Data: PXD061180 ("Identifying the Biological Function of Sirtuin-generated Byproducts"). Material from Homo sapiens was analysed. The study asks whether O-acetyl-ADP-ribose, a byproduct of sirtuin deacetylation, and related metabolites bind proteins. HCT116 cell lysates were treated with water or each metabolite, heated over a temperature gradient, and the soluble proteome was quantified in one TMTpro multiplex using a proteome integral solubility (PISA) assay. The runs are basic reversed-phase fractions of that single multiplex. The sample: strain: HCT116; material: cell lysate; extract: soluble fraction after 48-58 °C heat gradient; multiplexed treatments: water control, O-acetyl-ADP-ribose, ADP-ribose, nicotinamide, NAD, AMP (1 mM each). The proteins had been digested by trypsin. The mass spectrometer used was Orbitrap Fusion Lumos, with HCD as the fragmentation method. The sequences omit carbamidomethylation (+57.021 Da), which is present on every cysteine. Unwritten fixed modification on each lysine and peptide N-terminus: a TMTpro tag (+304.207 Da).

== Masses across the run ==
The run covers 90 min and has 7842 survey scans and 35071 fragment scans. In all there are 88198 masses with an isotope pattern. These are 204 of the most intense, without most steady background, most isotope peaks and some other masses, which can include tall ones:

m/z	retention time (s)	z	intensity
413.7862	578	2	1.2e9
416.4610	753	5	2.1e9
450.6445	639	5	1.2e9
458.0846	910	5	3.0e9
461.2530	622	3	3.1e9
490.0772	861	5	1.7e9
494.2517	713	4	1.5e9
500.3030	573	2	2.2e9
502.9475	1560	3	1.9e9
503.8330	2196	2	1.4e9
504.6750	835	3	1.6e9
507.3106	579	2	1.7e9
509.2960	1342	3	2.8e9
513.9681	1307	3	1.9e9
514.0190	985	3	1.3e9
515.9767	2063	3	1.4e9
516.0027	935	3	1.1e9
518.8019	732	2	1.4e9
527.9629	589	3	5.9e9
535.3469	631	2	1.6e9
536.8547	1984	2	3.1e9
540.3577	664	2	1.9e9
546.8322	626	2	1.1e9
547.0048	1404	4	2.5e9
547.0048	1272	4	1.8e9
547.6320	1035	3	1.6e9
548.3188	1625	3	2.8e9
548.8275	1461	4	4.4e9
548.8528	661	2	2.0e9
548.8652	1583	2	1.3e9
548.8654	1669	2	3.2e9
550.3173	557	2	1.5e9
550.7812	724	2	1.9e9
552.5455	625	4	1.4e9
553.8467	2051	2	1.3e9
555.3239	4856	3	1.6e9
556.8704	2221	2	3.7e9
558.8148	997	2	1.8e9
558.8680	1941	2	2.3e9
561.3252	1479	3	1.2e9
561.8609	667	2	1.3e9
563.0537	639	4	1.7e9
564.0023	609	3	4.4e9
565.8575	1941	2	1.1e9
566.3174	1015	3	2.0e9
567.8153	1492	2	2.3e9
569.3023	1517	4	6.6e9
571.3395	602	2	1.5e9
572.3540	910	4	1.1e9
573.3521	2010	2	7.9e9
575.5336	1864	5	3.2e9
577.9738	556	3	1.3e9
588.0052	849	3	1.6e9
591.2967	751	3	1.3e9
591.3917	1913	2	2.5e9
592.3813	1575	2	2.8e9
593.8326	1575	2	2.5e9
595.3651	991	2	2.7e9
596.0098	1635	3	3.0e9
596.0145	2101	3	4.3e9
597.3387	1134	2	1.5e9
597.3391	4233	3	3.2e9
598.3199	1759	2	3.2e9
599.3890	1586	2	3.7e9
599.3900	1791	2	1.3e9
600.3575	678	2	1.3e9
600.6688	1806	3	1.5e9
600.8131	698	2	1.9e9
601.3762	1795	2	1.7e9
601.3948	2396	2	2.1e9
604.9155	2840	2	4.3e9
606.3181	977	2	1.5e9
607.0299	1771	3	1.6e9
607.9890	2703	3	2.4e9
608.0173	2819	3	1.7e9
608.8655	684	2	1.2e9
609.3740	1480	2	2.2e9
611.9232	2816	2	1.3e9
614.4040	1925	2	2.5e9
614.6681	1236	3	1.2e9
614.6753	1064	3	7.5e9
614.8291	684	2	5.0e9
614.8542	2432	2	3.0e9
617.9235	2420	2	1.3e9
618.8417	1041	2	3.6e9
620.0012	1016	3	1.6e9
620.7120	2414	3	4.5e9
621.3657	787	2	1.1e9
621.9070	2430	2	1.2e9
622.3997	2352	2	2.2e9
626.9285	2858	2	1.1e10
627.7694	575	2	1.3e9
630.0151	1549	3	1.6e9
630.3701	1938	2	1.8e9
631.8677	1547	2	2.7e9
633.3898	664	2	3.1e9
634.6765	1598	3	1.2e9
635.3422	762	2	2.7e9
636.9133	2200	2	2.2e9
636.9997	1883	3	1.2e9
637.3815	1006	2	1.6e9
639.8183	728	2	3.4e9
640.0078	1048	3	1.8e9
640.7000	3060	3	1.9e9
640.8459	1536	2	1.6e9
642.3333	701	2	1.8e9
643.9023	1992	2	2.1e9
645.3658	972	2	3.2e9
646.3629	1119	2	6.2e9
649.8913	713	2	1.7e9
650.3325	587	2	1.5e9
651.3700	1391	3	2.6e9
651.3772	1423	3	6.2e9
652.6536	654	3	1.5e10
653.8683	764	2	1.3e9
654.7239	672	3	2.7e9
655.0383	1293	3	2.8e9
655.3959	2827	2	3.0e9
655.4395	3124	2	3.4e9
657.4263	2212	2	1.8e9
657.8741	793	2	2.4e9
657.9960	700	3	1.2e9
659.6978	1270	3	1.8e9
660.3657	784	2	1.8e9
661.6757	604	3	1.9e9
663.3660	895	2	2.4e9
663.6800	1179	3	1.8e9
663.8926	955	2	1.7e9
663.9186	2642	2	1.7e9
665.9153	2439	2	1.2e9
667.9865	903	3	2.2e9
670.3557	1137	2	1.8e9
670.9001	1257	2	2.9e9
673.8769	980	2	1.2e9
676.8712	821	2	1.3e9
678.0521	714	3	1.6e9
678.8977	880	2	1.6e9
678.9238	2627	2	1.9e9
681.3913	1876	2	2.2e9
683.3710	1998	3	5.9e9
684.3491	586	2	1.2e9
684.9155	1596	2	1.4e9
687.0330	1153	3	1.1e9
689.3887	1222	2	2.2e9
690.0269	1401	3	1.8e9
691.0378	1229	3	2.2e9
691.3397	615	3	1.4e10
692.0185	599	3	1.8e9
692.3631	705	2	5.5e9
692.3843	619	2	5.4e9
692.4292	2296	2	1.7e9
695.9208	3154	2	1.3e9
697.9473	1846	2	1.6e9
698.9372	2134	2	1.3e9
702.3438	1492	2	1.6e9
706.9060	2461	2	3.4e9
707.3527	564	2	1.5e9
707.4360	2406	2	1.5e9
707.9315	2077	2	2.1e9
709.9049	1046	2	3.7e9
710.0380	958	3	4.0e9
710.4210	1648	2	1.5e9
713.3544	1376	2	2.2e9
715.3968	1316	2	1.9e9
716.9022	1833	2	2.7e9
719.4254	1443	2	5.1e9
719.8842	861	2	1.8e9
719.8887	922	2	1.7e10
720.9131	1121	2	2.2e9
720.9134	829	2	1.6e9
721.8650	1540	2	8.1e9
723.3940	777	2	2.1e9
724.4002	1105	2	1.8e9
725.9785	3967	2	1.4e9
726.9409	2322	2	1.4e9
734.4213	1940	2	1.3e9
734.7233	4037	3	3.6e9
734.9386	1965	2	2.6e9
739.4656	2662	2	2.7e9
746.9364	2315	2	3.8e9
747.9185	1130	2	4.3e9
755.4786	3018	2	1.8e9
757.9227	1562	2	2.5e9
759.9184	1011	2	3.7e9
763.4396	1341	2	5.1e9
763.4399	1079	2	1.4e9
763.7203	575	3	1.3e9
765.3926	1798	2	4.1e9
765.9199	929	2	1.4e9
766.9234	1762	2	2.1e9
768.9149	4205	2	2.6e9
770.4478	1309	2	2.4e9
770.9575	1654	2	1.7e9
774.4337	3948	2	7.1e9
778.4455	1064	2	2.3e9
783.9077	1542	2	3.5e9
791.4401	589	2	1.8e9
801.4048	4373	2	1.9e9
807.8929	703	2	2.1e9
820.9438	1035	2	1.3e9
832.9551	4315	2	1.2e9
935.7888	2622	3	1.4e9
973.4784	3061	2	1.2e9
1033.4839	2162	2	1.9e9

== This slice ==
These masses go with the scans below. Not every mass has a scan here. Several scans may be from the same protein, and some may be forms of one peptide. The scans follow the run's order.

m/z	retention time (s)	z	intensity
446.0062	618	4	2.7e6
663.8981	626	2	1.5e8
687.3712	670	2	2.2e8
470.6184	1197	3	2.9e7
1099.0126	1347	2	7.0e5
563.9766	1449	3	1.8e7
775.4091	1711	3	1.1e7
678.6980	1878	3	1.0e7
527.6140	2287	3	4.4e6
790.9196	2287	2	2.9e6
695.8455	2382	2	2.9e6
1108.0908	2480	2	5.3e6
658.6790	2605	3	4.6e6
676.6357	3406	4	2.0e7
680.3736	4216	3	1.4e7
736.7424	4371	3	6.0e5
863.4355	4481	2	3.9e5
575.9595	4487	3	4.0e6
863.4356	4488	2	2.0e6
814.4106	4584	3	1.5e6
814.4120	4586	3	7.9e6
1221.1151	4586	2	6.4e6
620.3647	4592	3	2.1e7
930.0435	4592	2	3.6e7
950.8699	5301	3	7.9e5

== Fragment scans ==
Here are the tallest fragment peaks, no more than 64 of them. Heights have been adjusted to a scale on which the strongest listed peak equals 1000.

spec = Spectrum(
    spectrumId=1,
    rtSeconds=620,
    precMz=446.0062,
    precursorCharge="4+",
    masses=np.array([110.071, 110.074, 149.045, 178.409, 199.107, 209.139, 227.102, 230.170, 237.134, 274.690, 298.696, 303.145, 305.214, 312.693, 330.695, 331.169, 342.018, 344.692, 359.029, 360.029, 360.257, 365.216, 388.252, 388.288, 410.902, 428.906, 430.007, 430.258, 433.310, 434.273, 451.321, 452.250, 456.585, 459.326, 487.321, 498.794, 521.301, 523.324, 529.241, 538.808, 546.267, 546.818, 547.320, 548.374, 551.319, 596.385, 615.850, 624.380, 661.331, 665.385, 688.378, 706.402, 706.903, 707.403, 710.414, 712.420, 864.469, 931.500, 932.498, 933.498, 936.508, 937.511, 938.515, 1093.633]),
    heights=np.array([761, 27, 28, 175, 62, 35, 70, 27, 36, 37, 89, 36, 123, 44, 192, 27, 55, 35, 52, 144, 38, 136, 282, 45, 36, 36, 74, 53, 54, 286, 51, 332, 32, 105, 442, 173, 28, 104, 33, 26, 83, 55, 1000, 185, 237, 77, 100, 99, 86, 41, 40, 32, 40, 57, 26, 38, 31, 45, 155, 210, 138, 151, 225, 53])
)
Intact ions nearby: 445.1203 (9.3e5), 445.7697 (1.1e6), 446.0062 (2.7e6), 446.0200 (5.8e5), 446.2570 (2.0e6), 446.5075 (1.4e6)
Peaks accounted for: y1 +K (451.321); y2 +P (548.374); y2++ (274.690); y4++ +YR (434.273); y5++ +E (498.794); y6 +P (1093.633); y6++ (547.320); y6+++ (365.216); y7++ +H (615.850); y7+++ (410.902); y8++ +V (665.385); b1 +M(ox) (452.250); b2 +V (551.319); b3 +H (688.378); b3++ (344.692); y1-H2O (433.310); y6-NH3++ (538.808); b2-CH4SO (487.321); b3-CH4SO (624.380); a2 (523.324); prec-CH4SO++++ (430.007); PE-CO internal (199.107); VH-CO internal (209.139); PE internal (227.102); VH internal (237.134); PEYR internal (546.267); Imm-H (110.071); intact tag (305.214); prec-CH4SO++++ M+1 (430.258)
Putative peptide: M(ox)VHPEYRPK (prob. 99%)
From: Casein kinase II subunit beta (CSNK2B, P67870)

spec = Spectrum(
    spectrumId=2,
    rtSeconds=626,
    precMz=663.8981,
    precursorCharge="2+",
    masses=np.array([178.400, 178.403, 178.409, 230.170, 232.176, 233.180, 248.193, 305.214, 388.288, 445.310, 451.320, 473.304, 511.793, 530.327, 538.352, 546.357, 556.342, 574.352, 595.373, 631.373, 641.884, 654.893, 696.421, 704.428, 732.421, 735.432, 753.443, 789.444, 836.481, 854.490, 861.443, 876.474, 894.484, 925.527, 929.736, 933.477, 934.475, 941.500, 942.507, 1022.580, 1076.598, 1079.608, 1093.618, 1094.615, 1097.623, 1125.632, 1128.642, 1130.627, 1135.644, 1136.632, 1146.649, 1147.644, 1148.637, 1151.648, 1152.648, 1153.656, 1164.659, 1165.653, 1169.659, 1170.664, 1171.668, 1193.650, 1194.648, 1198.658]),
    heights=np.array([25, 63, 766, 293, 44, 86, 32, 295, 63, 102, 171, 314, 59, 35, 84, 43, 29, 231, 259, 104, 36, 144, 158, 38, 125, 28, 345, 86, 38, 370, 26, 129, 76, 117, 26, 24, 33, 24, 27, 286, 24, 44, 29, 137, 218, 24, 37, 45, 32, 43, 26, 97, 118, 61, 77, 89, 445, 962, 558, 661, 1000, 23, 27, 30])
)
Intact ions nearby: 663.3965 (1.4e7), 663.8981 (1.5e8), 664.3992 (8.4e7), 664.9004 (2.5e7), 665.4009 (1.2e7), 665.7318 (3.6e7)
Peaks accounted for: y1 +K (451.320); y2 +S (538.352); y3 +G (595.373); y4 +T (696.421); y5 +G (753.443); y6 +T (854.490); y7 +A (925.527); b2 +PA (473.304); b3 +T (574.352); b4 +G (631.373); b5 +T (732.421); b6 +G (789.444); b7 +S (876.474); y5-H2O (735.432); y6-H2O (836.481); b3-H2O (556.342); a2 (445.310); a3 (546.357); a5 (704.428); prec-H2O++ (654.893); intact tag (305.214)
Putative peptide: PATGTGSK (prob. 99%)
From: RuvB-like 2 (RUVBL2, Q9Y230) (or a close relative)

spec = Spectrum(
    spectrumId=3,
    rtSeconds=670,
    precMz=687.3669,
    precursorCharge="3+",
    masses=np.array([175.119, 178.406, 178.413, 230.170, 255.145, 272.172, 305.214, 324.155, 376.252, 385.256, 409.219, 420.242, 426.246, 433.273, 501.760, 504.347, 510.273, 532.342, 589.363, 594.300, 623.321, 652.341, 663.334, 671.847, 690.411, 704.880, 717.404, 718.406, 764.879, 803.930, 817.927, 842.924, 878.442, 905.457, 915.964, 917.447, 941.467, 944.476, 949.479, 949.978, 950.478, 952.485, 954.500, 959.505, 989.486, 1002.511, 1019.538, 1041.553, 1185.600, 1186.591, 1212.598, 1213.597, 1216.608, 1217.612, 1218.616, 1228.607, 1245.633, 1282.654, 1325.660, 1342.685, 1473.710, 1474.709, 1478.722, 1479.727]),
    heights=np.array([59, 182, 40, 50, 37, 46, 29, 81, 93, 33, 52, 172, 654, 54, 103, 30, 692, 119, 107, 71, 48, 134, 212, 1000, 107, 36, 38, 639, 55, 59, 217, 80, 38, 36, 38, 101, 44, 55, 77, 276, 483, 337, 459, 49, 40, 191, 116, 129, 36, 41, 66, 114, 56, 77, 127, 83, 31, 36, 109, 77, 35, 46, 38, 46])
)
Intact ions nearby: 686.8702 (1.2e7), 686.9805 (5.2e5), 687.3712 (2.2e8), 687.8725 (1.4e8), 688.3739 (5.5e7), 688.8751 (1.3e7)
Peaks accounted for: y1 +R (175.119); y2 +P (272.172); y4 +PG (426.246); y6 +PE (652.341); y10 (1019.538); y10++ (510.273); y12 +PE (1245.633); y12++ (623.321); y13 +P (1342.685); y13++ (671.847); y15++ +GE (764.879); y17++ +GV (842.924); b1 +A (376.252); b2 +G (433.273); b3 +V (532.342); b4 +G (589.363); b5 +E (718.406); b8 +PPE (1041.553); b12++ (704.880); b14++ +PE (817.927); y2-NH3 (255.145); y4-NH3 (409.219); y9-NH3 (905.457); y10-NH3 (1002.511); y10-NH3++ (501.760); y12-NH3 (1228.607); y13-NH3 (1325.660); y13-NH3++ (663.334); a3 (504.347); a5 (690.411); EPP internal (324.155); PEPGGR internal (594.300); intact tag (305.214)
Putative peptide: AGVGEPPEPGGRPEPGPR (prob. 99%)
From: Proteasome activator complex subunit 4 (PSME4, Q14997)

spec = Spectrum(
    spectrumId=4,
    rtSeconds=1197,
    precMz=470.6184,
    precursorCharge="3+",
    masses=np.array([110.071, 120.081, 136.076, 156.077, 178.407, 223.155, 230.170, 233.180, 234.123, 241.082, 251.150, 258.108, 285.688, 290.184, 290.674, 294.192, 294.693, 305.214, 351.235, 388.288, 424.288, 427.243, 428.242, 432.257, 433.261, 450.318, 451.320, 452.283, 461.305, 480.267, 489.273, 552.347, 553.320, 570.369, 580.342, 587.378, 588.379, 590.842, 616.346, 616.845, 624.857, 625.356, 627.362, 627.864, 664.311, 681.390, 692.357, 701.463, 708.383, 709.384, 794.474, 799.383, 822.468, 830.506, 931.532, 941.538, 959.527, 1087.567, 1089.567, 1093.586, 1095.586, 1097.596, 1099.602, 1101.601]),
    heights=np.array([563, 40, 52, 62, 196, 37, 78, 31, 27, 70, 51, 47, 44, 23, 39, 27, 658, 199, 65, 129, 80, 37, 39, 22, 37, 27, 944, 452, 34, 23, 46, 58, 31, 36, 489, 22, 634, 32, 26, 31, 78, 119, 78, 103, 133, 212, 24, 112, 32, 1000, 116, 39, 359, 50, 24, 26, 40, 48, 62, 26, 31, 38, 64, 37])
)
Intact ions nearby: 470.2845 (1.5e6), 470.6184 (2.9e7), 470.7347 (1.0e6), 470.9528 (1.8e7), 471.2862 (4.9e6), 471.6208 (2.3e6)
Peaks accounted for: no assignments
Putative peptide: no reliable match

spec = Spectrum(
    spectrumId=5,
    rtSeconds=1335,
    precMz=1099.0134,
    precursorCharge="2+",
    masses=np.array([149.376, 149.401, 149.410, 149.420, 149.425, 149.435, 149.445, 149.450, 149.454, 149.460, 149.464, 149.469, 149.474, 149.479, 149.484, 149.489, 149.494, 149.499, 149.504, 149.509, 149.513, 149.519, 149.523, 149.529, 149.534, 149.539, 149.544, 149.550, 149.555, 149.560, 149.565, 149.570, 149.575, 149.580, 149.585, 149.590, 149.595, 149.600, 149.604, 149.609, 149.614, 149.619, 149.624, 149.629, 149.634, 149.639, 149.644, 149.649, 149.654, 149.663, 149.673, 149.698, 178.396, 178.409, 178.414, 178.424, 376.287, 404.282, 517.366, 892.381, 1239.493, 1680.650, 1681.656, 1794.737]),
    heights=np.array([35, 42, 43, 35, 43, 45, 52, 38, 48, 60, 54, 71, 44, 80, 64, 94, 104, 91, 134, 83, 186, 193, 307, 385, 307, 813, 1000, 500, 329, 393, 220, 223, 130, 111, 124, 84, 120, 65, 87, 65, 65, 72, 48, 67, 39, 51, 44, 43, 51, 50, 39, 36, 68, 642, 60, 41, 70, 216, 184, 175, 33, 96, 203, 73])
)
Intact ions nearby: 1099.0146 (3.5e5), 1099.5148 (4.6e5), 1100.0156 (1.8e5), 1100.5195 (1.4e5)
Peaks accounted for: y7 (892.381); y15 (1680.650); b1 +V (404.282); b2 +L (517.366); a1 (376.287)
Putative peptide: VLPANCGSSDGCEELER (prob. 50%); else other (prob. 50%)
From: Immunity-related GTPase family Q protein (IRGQ, Q8WZA9), if the peptide is right

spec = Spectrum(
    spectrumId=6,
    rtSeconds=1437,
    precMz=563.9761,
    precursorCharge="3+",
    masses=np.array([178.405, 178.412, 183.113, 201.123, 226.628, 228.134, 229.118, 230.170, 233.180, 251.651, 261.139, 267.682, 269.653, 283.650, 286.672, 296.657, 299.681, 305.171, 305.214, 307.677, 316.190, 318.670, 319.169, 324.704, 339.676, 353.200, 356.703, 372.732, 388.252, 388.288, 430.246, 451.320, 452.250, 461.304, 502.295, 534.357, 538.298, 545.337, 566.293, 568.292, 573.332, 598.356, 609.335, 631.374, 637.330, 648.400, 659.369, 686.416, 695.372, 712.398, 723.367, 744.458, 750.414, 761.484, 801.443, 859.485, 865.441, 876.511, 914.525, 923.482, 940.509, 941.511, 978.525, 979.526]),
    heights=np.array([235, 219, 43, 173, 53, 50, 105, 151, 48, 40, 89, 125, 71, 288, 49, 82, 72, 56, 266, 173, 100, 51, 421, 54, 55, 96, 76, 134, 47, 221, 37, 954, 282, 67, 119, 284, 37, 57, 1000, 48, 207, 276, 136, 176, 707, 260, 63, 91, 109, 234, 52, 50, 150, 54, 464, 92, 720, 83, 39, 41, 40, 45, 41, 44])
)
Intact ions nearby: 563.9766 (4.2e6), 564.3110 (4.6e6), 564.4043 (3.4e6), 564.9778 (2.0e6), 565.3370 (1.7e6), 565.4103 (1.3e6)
Peaks accounted for: y1 +K (451.320); y2 +M(ox) (598.356); y2++ (299.681); y3 +N (712.398); y3++ (356.703); y5 +DL (940.509); b1 +M(ox) (452.250); b2 +N (566.293); b3 +A (637.330); b4 +L (750.414); b5 +D (865.441); b6 +L (978.525); y2-CH4SO (534.357); y2-CH4SO++ (267.682); y3-CH4SO (648.400); y3-NH3 (695.372); y3-CH4SO++ (324.704); y4-CH4SO (761.484); y5-CH4SO (876.511); y5-NH3 (923.482); b2-CH4SO (502.295); b3-CH4SO (573.332); b4-CH4SO (686.416); b5-CH4SO (801.443); b6-CH4SO (914.525); a2 (538.298); a3 (609.335); LD-CO internal (201.123); LN internal (228.134); LD internal (229.118); intact tag (305.214); y5 M+1 (941.511); b6 M+1 (979.526)
Putative peptide: M(ox)NALDLNM(ox)K (prob. 99%)
From: Heme oxygenase 2 (HMOX2, P30519)

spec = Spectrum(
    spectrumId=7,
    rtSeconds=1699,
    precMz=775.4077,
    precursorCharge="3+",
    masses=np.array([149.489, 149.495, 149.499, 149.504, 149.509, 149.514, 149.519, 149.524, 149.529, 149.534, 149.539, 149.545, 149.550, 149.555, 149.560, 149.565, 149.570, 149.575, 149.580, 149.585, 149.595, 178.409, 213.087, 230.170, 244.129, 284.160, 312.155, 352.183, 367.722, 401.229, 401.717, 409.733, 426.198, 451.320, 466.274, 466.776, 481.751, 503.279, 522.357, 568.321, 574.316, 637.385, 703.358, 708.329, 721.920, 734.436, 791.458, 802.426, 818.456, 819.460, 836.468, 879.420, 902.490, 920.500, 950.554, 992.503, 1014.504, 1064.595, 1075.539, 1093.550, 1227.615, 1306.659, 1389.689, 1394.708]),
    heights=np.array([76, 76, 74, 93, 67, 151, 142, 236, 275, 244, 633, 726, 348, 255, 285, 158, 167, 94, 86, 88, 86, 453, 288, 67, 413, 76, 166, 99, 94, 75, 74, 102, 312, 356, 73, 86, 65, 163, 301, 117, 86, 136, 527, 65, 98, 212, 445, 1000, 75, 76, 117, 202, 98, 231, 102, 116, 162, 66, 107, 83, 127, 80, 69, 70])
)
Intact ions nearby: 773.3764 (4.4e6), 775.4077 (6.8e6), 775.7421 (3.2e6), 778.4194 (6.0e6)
Peaks accounted for: no assignments
Putative peptide: unknown

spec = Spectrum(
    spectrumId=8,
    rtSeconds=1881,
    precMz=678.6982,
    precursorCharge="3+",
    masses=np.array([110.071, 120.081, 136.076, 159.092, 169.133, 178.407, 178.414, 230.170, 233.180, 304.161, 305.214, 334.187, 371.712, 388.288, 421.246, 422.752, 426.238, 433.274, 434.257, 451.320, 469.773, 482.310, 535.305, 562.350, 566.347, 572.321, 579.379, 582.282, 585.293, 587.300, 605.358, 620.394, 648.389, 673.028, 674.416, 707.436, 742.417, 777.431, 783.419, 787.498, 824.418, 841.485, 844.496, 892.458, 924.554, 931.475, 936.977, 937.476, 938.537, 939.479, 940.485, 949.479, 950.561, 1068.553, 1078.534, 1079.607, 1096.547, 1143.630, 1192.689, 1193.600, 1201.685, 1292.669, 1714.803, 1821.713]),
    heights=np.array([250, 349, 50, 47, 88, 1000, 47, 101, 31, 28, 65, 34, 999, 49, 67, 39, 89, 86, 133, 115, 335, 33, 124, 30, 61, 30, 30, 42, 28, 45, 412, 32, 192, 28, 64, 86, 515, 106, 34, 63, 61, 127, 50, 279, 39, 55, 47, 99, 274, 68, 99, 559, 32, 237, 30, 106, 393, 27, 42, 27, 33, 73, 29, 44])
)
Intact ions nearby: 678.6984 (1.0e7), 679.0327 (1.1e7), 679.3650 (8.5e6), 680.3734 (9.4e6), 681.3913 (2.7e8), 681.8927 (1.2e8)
Peaks accounted for: y1 +K (451.320); y3 +D(-h2o)G (605.358); y4 +H (742.417); y4++ (371.712); y5 +V (841.485); y5++ (421.246); y6 +P (938.537); y6++ (469.773); b1 +E (434.257); b2 +T (535.305); b3 +L (648.389); b4 +E (777.431); b5 +D (892.458); b6 +G (949.479); b7 +F (1096.547); b8 +P (1193.600); b9 +V (1292.669); b6-H2O (931.475); b7-H2O (1078.534); a3 (620.394); a7 (1068.553); prec-NH3+++ (673.028); PVH internal (334.187); Imm-H (110.071); Imm-F (120.081); intact tag (305.214)
Putative peptide: ETLEDGFPVHD(-h2o)GK (prob. 90%)
From: Heme oxygenase 2 (HMOX2, P30519)

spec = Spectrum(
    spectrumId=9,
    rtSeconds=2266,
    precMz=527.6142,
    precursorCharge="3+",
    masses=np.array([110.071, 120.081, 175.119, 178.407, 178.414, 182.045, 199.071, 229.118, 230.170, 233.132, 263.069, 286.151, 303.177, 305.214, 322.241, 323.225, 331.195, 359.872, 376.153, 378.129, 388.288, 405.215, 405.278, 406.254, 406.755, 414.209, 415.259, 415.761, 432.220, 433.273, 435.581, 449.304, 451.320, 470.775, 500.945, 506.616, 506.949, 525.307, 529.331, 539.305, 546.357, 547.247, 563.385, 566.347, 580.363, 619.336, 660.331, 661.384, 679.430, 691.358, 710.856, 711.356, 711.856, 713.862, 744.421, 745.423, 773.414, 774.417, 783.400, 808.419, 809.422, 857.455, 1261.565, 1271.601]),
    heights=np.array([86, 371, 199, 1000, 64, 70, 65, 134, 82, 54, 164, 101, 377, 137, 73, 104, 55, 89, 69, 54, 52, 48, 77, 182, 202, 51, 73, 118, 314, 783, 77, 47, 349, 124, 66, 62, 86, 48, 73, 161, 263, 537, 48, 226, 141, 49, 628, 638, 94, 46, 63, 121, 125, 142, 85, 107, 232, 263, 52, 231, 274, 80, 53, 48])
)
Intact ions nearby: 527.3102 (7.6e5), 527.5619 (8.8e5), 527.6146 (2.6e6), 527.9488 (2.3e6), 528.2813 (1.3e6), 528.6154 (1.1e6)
Peaks accounted for: y1 +R (175.119); y2 +Q (303.177); y3 +E (432.220); y4 +D (547.247); y5 +L (660.331); y6 +I (773.414); b1 +Q (433.273); b2 +L (546.357); b3 +D (661.384); b4 +M(ox) (808.419); y2-NH3 (286.151); y3-H2O (414.209); b2-NH3 (529.331); b4-CH4SO (744.421); a1 (405.278); LD internal (229.118); DM(ox) internal (263.069); LDM(ox) internal (376.153); intact tag (305.214)
Putative peptide: QLDM(ox)ILDEQR (prob. 99%)
From: Protein ERGIC-53 (LMAN1, P49257)

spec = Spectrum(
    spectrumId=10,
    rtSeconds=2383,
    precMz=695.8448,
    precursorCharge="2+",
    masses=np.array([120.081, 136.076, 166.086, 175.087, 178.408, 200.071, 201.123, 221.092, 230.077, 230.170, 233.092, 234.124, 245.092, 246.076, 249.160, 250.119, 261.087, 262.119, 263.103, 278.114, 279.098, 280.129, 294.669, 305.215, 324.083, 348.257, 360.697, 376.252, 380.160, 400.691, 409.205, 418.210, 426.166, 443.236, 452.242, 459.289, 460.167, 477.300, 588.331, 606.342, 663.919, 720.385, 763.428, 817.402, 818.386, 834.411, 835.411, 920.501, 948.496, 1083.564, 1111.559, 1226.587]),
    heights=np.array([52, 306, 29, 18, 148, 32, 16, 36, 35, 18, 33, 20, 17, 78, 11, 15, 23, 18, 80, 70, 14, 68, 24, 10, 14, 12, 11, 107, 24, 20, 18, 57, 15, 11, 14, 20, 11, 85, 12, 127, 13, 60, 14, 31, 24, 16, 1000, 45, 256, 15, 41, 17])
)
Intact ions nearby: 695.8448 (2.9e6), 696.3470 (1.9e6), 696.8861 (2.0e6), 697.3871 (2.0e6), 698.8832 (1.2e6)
Peaks accounted for: y1 +F (166.086); y2 +N (280.129); b1 +A (376.252); b2 +T (477.300); b3 +E (606.342); b4 +N (720.385); b5 +D (835.411); b6 +I (948.496); b7 +Y (1111.559); y2-H2O (262.119); y2-NH3 (263.103); y3-NH3 (426.166); b2-H2O (459.289); b3-H2O (588.331); b5-H2O (817.402); b5-NH3 (818.386); a1 (348.257); a6 (920.501); a7 (1083.564); ND internal (230.077); YN-CO internal (250.119); YN internal (278.114); TEND internal (460.167); Imm-F (120.081); Imm-Y (136.076); intact tag (305.215)
Putative peptide: ATENDIYNF (prob. 99%)
From: Heterogeneous nuclear ribonucleoprotein H (HNRNPH1, P31943) (or a close relative)

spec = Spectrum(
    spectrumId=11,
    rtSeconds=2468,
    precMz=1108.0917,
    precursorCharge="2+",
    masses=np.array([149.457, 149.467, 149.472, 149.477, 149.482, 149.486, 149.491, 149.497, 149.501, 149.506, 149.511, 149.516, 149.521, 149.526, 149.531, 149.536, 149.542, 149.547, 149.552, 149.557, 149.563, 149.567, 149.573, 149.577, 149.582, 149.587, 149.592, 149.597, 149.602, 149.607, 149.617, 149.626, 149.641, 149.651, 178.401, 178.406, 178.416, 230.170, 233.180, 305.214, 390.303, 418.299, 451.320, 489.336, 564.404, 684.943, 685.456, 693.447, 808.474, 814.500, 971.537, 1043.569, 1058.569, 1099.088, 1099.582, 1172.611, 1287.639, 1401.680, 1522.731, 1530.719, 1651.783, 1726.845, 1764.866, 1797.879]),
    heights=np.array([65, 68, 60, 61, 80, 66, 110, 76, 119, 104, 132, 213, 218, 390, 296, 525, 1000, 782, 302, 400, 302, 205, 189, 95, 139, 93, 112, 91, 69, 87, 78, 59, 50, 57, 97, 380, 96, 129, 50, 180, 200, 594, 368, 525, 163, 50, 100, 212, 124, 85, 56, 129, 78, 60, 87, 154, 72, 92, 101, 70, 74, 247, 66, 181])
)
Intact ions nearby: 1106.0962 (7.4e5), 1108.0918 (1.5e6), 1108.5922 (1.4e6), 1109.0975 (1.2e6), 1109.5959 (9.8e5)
Peaks accounted for: y1 +K (451.320); y2 +L (564.404); y3 +E (693.447); y4 +D (808.474); y5 +Y (971.537); y6 +S (1058.569); y7 +N (1172.611); y8 +D (1287.639); y9 +N (1401.680); y10 +E (1530.719); y12 +PV (1726.845); y13 +A (1797.879); b1 +I (418.299); b2 +A (489.336); b4 +PV (685.456); b5 +E (814.500); b7 +ND (1043.569); b11 (1522.731); b12 +E (1651.783); b13 +L (1764.866); a1 (390.303); prec-H2O++ (1099.088); prec-NH3++ (1099.582); intact tag (305.214)
Putative peptide: IAPVENDNSYDELK (prob. 99%)
From: Proteasome activator complex subunit 4 (PSME4, Q14997)

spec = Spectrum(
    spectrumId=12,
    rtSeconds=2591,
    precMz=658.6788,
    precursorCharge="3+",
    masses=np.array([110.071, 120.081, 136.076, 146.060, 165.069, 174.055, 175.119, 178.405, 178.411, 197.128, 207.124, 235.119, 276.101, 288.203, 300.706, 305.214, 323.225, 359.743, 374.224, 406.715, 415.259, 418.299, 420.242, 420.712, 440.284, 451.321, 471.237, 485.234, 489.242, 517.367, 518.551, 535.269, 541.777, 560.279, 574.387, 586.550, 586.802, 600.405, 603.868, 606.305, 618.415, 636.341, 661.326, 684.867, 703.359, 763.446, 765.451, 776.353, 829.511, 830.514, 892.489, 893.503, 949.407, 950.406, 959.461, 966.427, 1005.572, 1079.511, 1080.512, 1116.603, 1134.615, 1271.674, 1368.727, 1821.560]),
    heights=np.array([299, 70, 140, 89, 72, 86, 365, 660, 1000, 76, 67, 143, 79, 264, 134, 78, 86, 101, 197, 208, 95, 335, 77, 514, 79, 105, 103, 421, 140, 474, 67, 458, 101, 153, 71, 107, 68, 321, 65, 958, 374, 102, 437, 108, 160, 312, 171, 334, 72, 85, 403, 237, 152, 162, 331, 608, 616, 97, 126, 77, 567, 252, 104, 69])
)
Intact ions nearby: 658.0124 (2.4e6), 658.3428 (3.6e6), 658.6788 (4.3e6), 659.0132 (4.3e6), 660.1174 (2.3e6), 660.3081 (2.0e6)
Peaks accounted for: y1 +R (175.119); y2 +L (288.203); y6 (763.446); y7 +E (892.489); y8 +L (1005.572); y9 +E (1134.615); y10 +H (1271.674); y10++ (636.341); y11 +P (1368.727); y11++ (684.867); b1 +D (420.242); b2 +D (535.269); b3 +A (606.305); b4 +P (703.359); b5++ +H (420.712); b6++ +E (485.234); b7++ +L (541.777); y9-H2O (1116.603); PH-CO internal (207.124); PH internal (235.119); Imm-H (110.071); Imm-F (120.081); intact tag (305.214)
Putative peptide: DDAPHELESQFILR (prob. 99%)
From: Transcription initiation factor TFIID subunit 7 (TAF7, Q15545)

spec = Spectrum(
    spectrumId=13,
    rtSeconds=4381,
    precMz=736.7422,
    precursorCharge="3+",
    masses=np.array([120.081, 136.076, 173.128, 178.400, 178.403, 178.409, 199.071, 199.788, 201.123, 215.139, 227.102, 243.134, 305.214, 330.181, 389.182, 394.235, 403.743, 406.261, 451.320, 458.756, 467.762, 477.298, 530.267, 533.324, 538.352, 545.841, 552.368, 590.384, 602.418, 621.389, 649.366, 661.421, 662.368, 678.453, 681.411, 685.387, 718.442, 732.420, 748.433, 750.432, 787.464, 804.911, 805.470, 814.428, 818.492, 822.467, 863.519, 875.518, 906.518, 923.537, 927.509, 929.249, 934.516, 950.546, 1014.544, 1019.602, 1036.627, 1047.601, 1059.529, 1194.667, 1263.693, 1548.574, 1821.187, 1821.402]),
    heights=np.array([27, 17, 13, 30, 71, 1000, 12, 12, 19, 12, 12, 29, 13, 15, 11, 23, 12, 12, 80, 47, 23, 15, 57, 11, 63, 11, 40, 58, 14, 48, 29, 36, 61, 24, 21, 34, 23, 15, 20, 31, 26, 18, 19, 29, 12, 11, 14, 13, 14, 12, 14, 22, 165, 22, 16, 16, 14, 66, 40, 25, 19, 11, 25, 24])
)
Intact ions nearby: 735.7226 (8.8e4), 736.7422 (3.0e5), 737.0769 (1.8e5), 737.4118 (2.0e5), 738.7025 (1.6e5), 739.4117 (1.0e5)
Peaks accounted for: y1 +K (451.320); y2 +S (538.352); y3 +M(ox) (685.387); y4 +E (814.428); y5 +L (927.509); y6 +S (1014.544); b1 +T (406.261); b2 +A (477.298); b3 +I (590.384); b4 +A (661.421); b5 +G (718.442); b6 +S (805.470); b7 +E (934.516); b8 +I (1047.601); b9 +F (1194.667); y3-CH4SO (621.389); y4-CH4SO (750.432); y5-CH4SO (863.519); y6-CH4SO (950.546); b6-H2O (787.464); b10-H2O (1263.693); a7 (906.518); a8 (1019.602); Imm-F (120.081); intact tag (305.214)
Putative peptide: TAIAGSEIFSLEM(ox)SK (prob. 99%)
From: RuvB-like 2 (RUVBL2, Q9Y230)

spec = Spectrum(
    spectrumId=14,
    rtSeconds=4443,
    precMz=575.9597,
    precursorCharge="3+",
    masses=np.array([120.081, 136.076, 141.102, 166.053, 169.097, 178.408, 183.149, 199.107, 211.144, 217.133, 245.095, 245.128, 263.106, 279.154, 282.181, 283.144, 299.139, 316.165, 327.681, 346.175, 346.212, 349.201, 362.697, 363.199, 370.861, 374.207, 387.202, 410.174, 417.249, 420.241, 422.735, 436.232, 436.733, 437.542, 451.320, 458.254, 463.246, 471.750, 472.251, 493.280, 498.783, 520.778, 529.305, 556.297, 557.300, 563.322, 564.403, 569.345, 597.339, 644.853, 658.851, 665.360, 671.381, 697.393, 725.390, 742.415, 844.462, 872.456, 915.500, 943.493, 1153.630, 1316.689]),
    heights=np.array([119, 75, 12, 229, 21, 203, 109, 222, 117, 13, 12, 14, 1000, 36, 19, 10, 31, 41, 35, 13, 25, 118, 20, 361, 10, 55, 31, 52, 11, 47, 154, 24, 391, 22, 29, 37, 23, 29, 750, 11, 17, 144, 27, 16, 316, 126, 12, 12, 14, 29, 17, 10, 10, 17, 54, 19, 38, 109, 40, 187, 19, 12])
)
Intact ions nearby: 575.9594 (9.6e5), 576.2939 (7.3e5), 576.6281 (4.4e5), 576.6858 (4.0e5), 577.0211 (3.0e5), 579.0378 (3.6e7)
Peaks accounted for: y1 +M(ox) (166.053); y2 +P (263.106); y3 +F (410.174); b1 +D (420.241); b2 +H (557.300); b2++ (279.154); b3++ +P (327.681); b4 +A (725.390); b4++ (363.199); b5 +F (872.456); b5++ (436.733); b6 +A (943.493); b6++ (472.251); b7++ +P (520.778); b8 +L (1153.630); b9 +Y (1316.689); b9++ (658.851); y2-CH4SO (199.107); y2-H2O (245.095); y3-CH4SO (346.175); b6-H2O++ (463.246); a2 (529.305); a4 (697.393); a5 (844.462); a6 (915.500); PA-CO internal (141.102); PA internal (169.097); PL-CO internal (183.149); PL internal (211.144); FP-CO internal (217.133); FP internal (245.128); APL internal (282.181); PAF internal (316.165); PLY internal (374.207); PAFA internal (387.202); PAFAPL internal (597.339); Imm-F (120.081); Imm-Y (136.076)
Putative peptide: DHPAFAPLYFPM(ox) (prob. 99%)
From: Heme oxygenase 2 (HMOX2, P30519)

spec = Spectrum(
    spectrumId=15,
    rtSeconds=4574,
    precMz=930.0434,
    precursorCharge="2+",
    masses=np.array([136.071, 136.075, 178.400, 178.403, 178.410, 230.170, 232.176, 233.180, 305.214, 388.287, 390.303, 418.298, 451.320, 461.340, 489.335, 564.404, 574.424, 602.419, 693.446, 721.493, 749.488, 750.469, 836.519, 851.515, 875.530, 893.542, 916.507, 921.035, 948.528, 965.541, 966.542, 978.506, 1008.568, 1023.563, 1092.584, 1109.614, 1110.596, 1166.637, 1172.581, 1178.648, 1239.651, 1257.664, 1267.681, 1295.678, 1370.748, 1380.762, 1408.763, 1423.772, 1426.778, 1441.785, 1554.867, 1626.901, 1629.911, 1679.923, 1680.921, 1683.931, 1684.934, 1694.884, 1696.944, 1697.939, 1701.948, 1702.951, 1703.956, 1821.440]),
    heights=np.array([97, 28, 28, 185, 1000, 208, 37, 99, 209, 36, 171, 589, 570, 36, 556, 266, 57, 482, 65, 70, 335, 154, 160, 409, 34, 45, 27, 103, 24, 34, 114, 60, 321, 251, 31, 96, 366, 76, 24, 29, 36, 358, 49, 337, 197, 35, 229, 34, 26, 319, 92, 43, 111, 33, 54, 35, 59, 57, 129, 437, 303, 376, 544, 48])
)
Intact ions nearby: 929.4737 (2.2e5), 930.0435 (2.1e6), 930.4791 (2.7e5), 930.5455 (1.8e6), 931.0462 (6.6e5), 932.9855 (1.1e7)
Peaks accounted for: y1 +K (451.320); y2 +I (564.404); y3 +E (693.446); y4 +G (750.469); y5 +T (851.515); y6 +D (966.542); y7 +G (1023.563); y8 +S (1110.596); y9 +F (1257.664); y10 +L (1370.748); y11 +A (1441.785); b1 +L (418.298); b2 +A (489.335); b3 +L (602.419); b4 +F (749.488); b5 +S (836.519); b6 +G (893.542); b7 +D (1008.568); b8 +T (1109.614); b9 +G (1166.637); b10 +E (1295.678); b11 +I (1408.763); y6-H2O (948.528); y8-H2O (1092.584); y9-H2O (1239.651); y11-H2O (1423.772); b6-H2O (875.530); a1 (390.303); a2 (461.340); a3 (574.424); a4 (721.493); a10 (1267.681); a11 (1380.762); prec-H2O++ (921.035); intact tag (305.214)
Putative peptide: LALFSGDTGEIK (prob. 99%)
From: RuvB-like 2 (RUVBL2, Q9Y230)

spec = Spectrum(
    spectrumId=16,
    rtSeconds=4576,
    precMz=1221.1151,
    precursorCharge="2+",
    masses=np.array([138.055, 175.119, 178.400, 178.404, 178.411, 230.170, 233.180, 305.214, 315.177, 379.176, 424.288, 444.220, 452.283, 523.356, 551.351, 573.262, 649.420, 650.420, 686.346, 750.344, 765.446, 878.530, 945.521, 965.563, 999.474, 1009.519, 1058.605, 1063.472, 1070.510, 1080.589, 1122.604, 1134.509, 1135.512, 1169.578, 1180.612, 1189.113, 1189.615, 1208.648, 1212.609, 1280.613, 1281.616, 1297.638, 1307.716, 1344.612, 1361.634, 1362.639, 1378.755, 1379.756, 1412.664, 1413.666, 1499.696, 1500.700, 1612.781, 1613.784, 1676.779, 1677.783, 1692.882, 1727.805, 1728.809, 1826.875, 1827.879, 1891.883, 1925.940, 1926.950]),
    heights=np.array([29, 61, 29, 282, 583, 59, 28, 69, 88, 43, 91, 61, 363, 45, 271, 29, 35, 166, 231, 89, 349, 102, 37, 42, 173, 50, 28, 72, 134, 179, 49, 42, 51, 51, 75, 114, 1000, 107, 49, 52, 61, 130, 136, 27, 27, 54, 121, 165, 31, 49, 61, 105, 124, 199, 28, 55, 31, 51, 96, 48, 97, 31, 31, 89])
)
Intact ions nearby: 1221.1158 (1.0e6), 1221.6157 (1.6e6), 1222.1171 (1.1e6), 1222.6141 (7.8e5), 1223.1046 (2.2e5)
Peaks accounted for: y1 +R (175.119); y3 +GM(ox) (379.176); y6 +IEE (750.344); y9 +PTD (1063.472); y10 +A (1134.509); y12 +QV (1361.634); y15 +LSD (1676.779); b1 +F (452.283); b2 +V (551.351); b3 +V (650.420); b4 +D (765.446); b5 +L (878.530); b6 +S (965.563); b7 +D (1080.589); b8 +Q (1208.648); b9 +V (1307.716); b10 +A (1378.755); y3-CH4SO (315.177); y4-CH4SO (444.220); y5-CH4SO (573.262); y6-CH4SO (686.346); y9-CH4SO (999.474); y10-CH4SO (1070.510); y11-CH4SO (1169.578); y12-CH4SO (1297.638); y12-NH3 (1344.612); y13-CH4SO (1412.664); y14-CH4SO (1499.696); y15-CH4SO (1612.781); y16-CH4SO (1727.805); y17-CH4SO (1826.875); y18-CH4SO (1925.940); a1 (424.288); a2 (523.356); prec-CH4SO++ (1189.113); prec-NH3++ (1212.609); intact tag (305.214); y10 M+1 (1135.512); b10 M+1 (1379.756); y13-CH4SO M+1 (1413.666); y14-CH4SO M+1 (1500.700); y15-CH4SO M+1 (1613.784); y15 M+1 (1677.783); y16-CH4SO M+1 (1728.809); y17-CH4SO M+1 (1827.879)
Putative peptide: FVVDLSDQVAPTDIEEGM(ox)R (prob. 99%)
From: 26S proteasome regulatory subunit 7 (PSMC2, P35998)

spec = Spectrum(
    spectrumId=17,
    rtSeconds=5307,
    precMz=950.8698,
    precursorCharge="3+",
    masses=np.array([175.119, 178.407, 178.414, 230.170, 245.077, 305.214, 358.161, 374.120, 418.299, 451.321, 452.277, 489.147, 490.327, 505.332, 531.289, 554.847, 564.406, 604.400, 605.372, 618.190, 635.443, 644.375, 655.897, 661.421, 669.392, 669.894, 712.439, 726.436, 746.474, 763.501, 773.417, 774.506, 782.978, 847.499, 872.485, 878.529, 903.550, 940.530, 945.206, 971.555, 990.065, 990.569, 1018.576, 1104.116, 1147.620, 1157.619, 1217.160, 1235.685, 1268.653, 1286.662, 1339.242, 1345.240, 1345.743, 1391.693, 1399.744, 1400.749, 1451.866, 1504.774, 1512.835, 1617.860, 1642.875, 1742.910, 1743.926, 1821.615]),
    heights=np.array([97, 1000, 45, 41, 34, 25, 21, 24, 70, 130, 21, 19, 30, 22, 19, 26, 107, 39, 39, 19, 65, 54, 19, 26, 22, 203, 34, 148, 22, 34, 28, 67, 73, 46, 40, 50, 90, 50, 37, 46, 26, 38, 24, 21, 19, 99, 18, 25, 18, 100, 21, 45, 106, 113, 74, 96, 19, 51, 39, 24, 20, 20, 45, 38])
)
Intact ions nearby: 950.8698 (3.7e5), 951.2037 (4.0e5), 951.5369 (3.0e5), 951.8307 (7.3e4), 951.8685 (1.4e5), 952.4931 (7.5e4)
Peaks accounted for: y1 +R (175.119); y4 +QID (531.289); y5 +I (644.375); y6 +E (773.417); y7 +V (872.485); y8 +V (971.555); y10 +GE (1157.619); y11 +E (1286.662); y12 +I (1399.744); y13 +I (1512.835); y15 +TE (1742.910); y18++ +KEE (1217.160); b1 +I (418.299); b3++ +KE (490.327); b4++ +E (554.847); b5++ +T (605.372); b6++ +E (669.894); b7 +I (1451.866); b7++ (726.436); b8++ +I (782.978); b9++ +E (847.499); b11++ +GE (940.530); b12++ +V (990.065); b14++ +VE (1104.116); y11-H2O (1268.653); intact tag (305.214); b12++ M+1 (990.569); y12 M+1 (1400.749)
Putative peptide: IKEETEIIEGEVVEIQIDR (prob. 99%)
From: RuvB-like 2 (RUVBL2, Q9Y230)

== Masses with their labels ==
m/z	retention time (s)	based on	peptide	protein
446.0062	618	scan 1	M(ox)VHPEYRPK	CSNK2B
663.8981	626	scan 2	PATGTGSK	RUVBL2 (or a close relative)
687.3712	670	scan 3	AGVGEPPEPGGRPEPGPR	PSME4
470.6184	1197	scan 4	unassigned	-
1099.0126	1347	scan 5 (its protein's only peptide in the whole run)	VLPANCGSSDGCEELER (uncertain)	IRGQ, if the peptide is right (rests on one peptide)
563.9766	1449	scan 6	M(ox)NALDLNM(ox)K	HMOX2
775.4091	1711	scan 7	unassigned	-
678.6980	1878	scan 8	ETLEDGFPVHD(-h2o)GK	HMOX2
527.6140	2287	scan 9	QLDM(ox)ILDEQR	LMAN1
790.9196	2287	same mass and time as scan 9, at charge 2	QLDM(ox)ILDEQR	LMAN1
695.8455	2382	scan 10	ATENDIYNF	HNRNPH1 (or a close relative)
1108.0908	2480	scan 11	IAPVENDNSYDELK	PSME4
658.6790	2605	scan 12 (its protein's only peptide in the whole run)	DDAPHELESQFILR	TAF7 (rests on one peptide)
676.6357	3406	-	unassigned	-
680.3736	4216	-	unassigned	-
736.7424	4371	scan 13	TAIAGSEIFSLEM(ox)SK	RUVBL2
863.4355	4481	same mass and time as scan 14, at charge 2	DHPAFAPLYFPM(ox)	HMOX2
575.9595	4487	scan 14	DHPAFAPLYFPM(ox)	HMOX2
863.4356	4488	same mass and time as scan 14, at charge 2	DHPAFAPLYFPM(ox)	HMOX2
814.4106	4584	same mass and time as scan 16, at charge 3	FVVDLSDQVAPTDIEEGM(ox)R	PSMC2
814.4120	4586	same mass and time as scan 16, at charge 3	FVVDLSDQVAPTDIEEGM(ox)R	PSMC2
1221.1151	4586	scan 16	FVVDLSDQVAPTDIEEGM(ox)R	PSMC2
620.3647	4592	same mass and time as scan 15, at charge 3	LALFSGDTGEIK	RUVBL2
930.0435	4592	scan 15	LALFSGDTGEIK	RUVBL2
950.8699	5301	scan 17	IKEETEIIEGEVVEIQIDR	RUVBL2

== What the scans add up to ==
- Scans 2, 13, 15 and 17: 4 peptides of RuvB-like 2 (RUVBL2, Q9Y230). These scans cover residues 101-115, 131-157 and 258-269 of its 463 residues. 1 of the peptides could also come from a close relative.
- Scans 3 and 11: 2 peptides of Proteasome activator complex subunit 4 (PSME4, Q14997). These scans cover residues 7-24 and 1606-1619 of its 1843 residues.
- Scans 6, 8 and 14: 3 peptides of Heme oxygenase 2 (HMOX2, P30519). These scans cover residues 90-101, 206-214 and 247-259 of its 316 residues.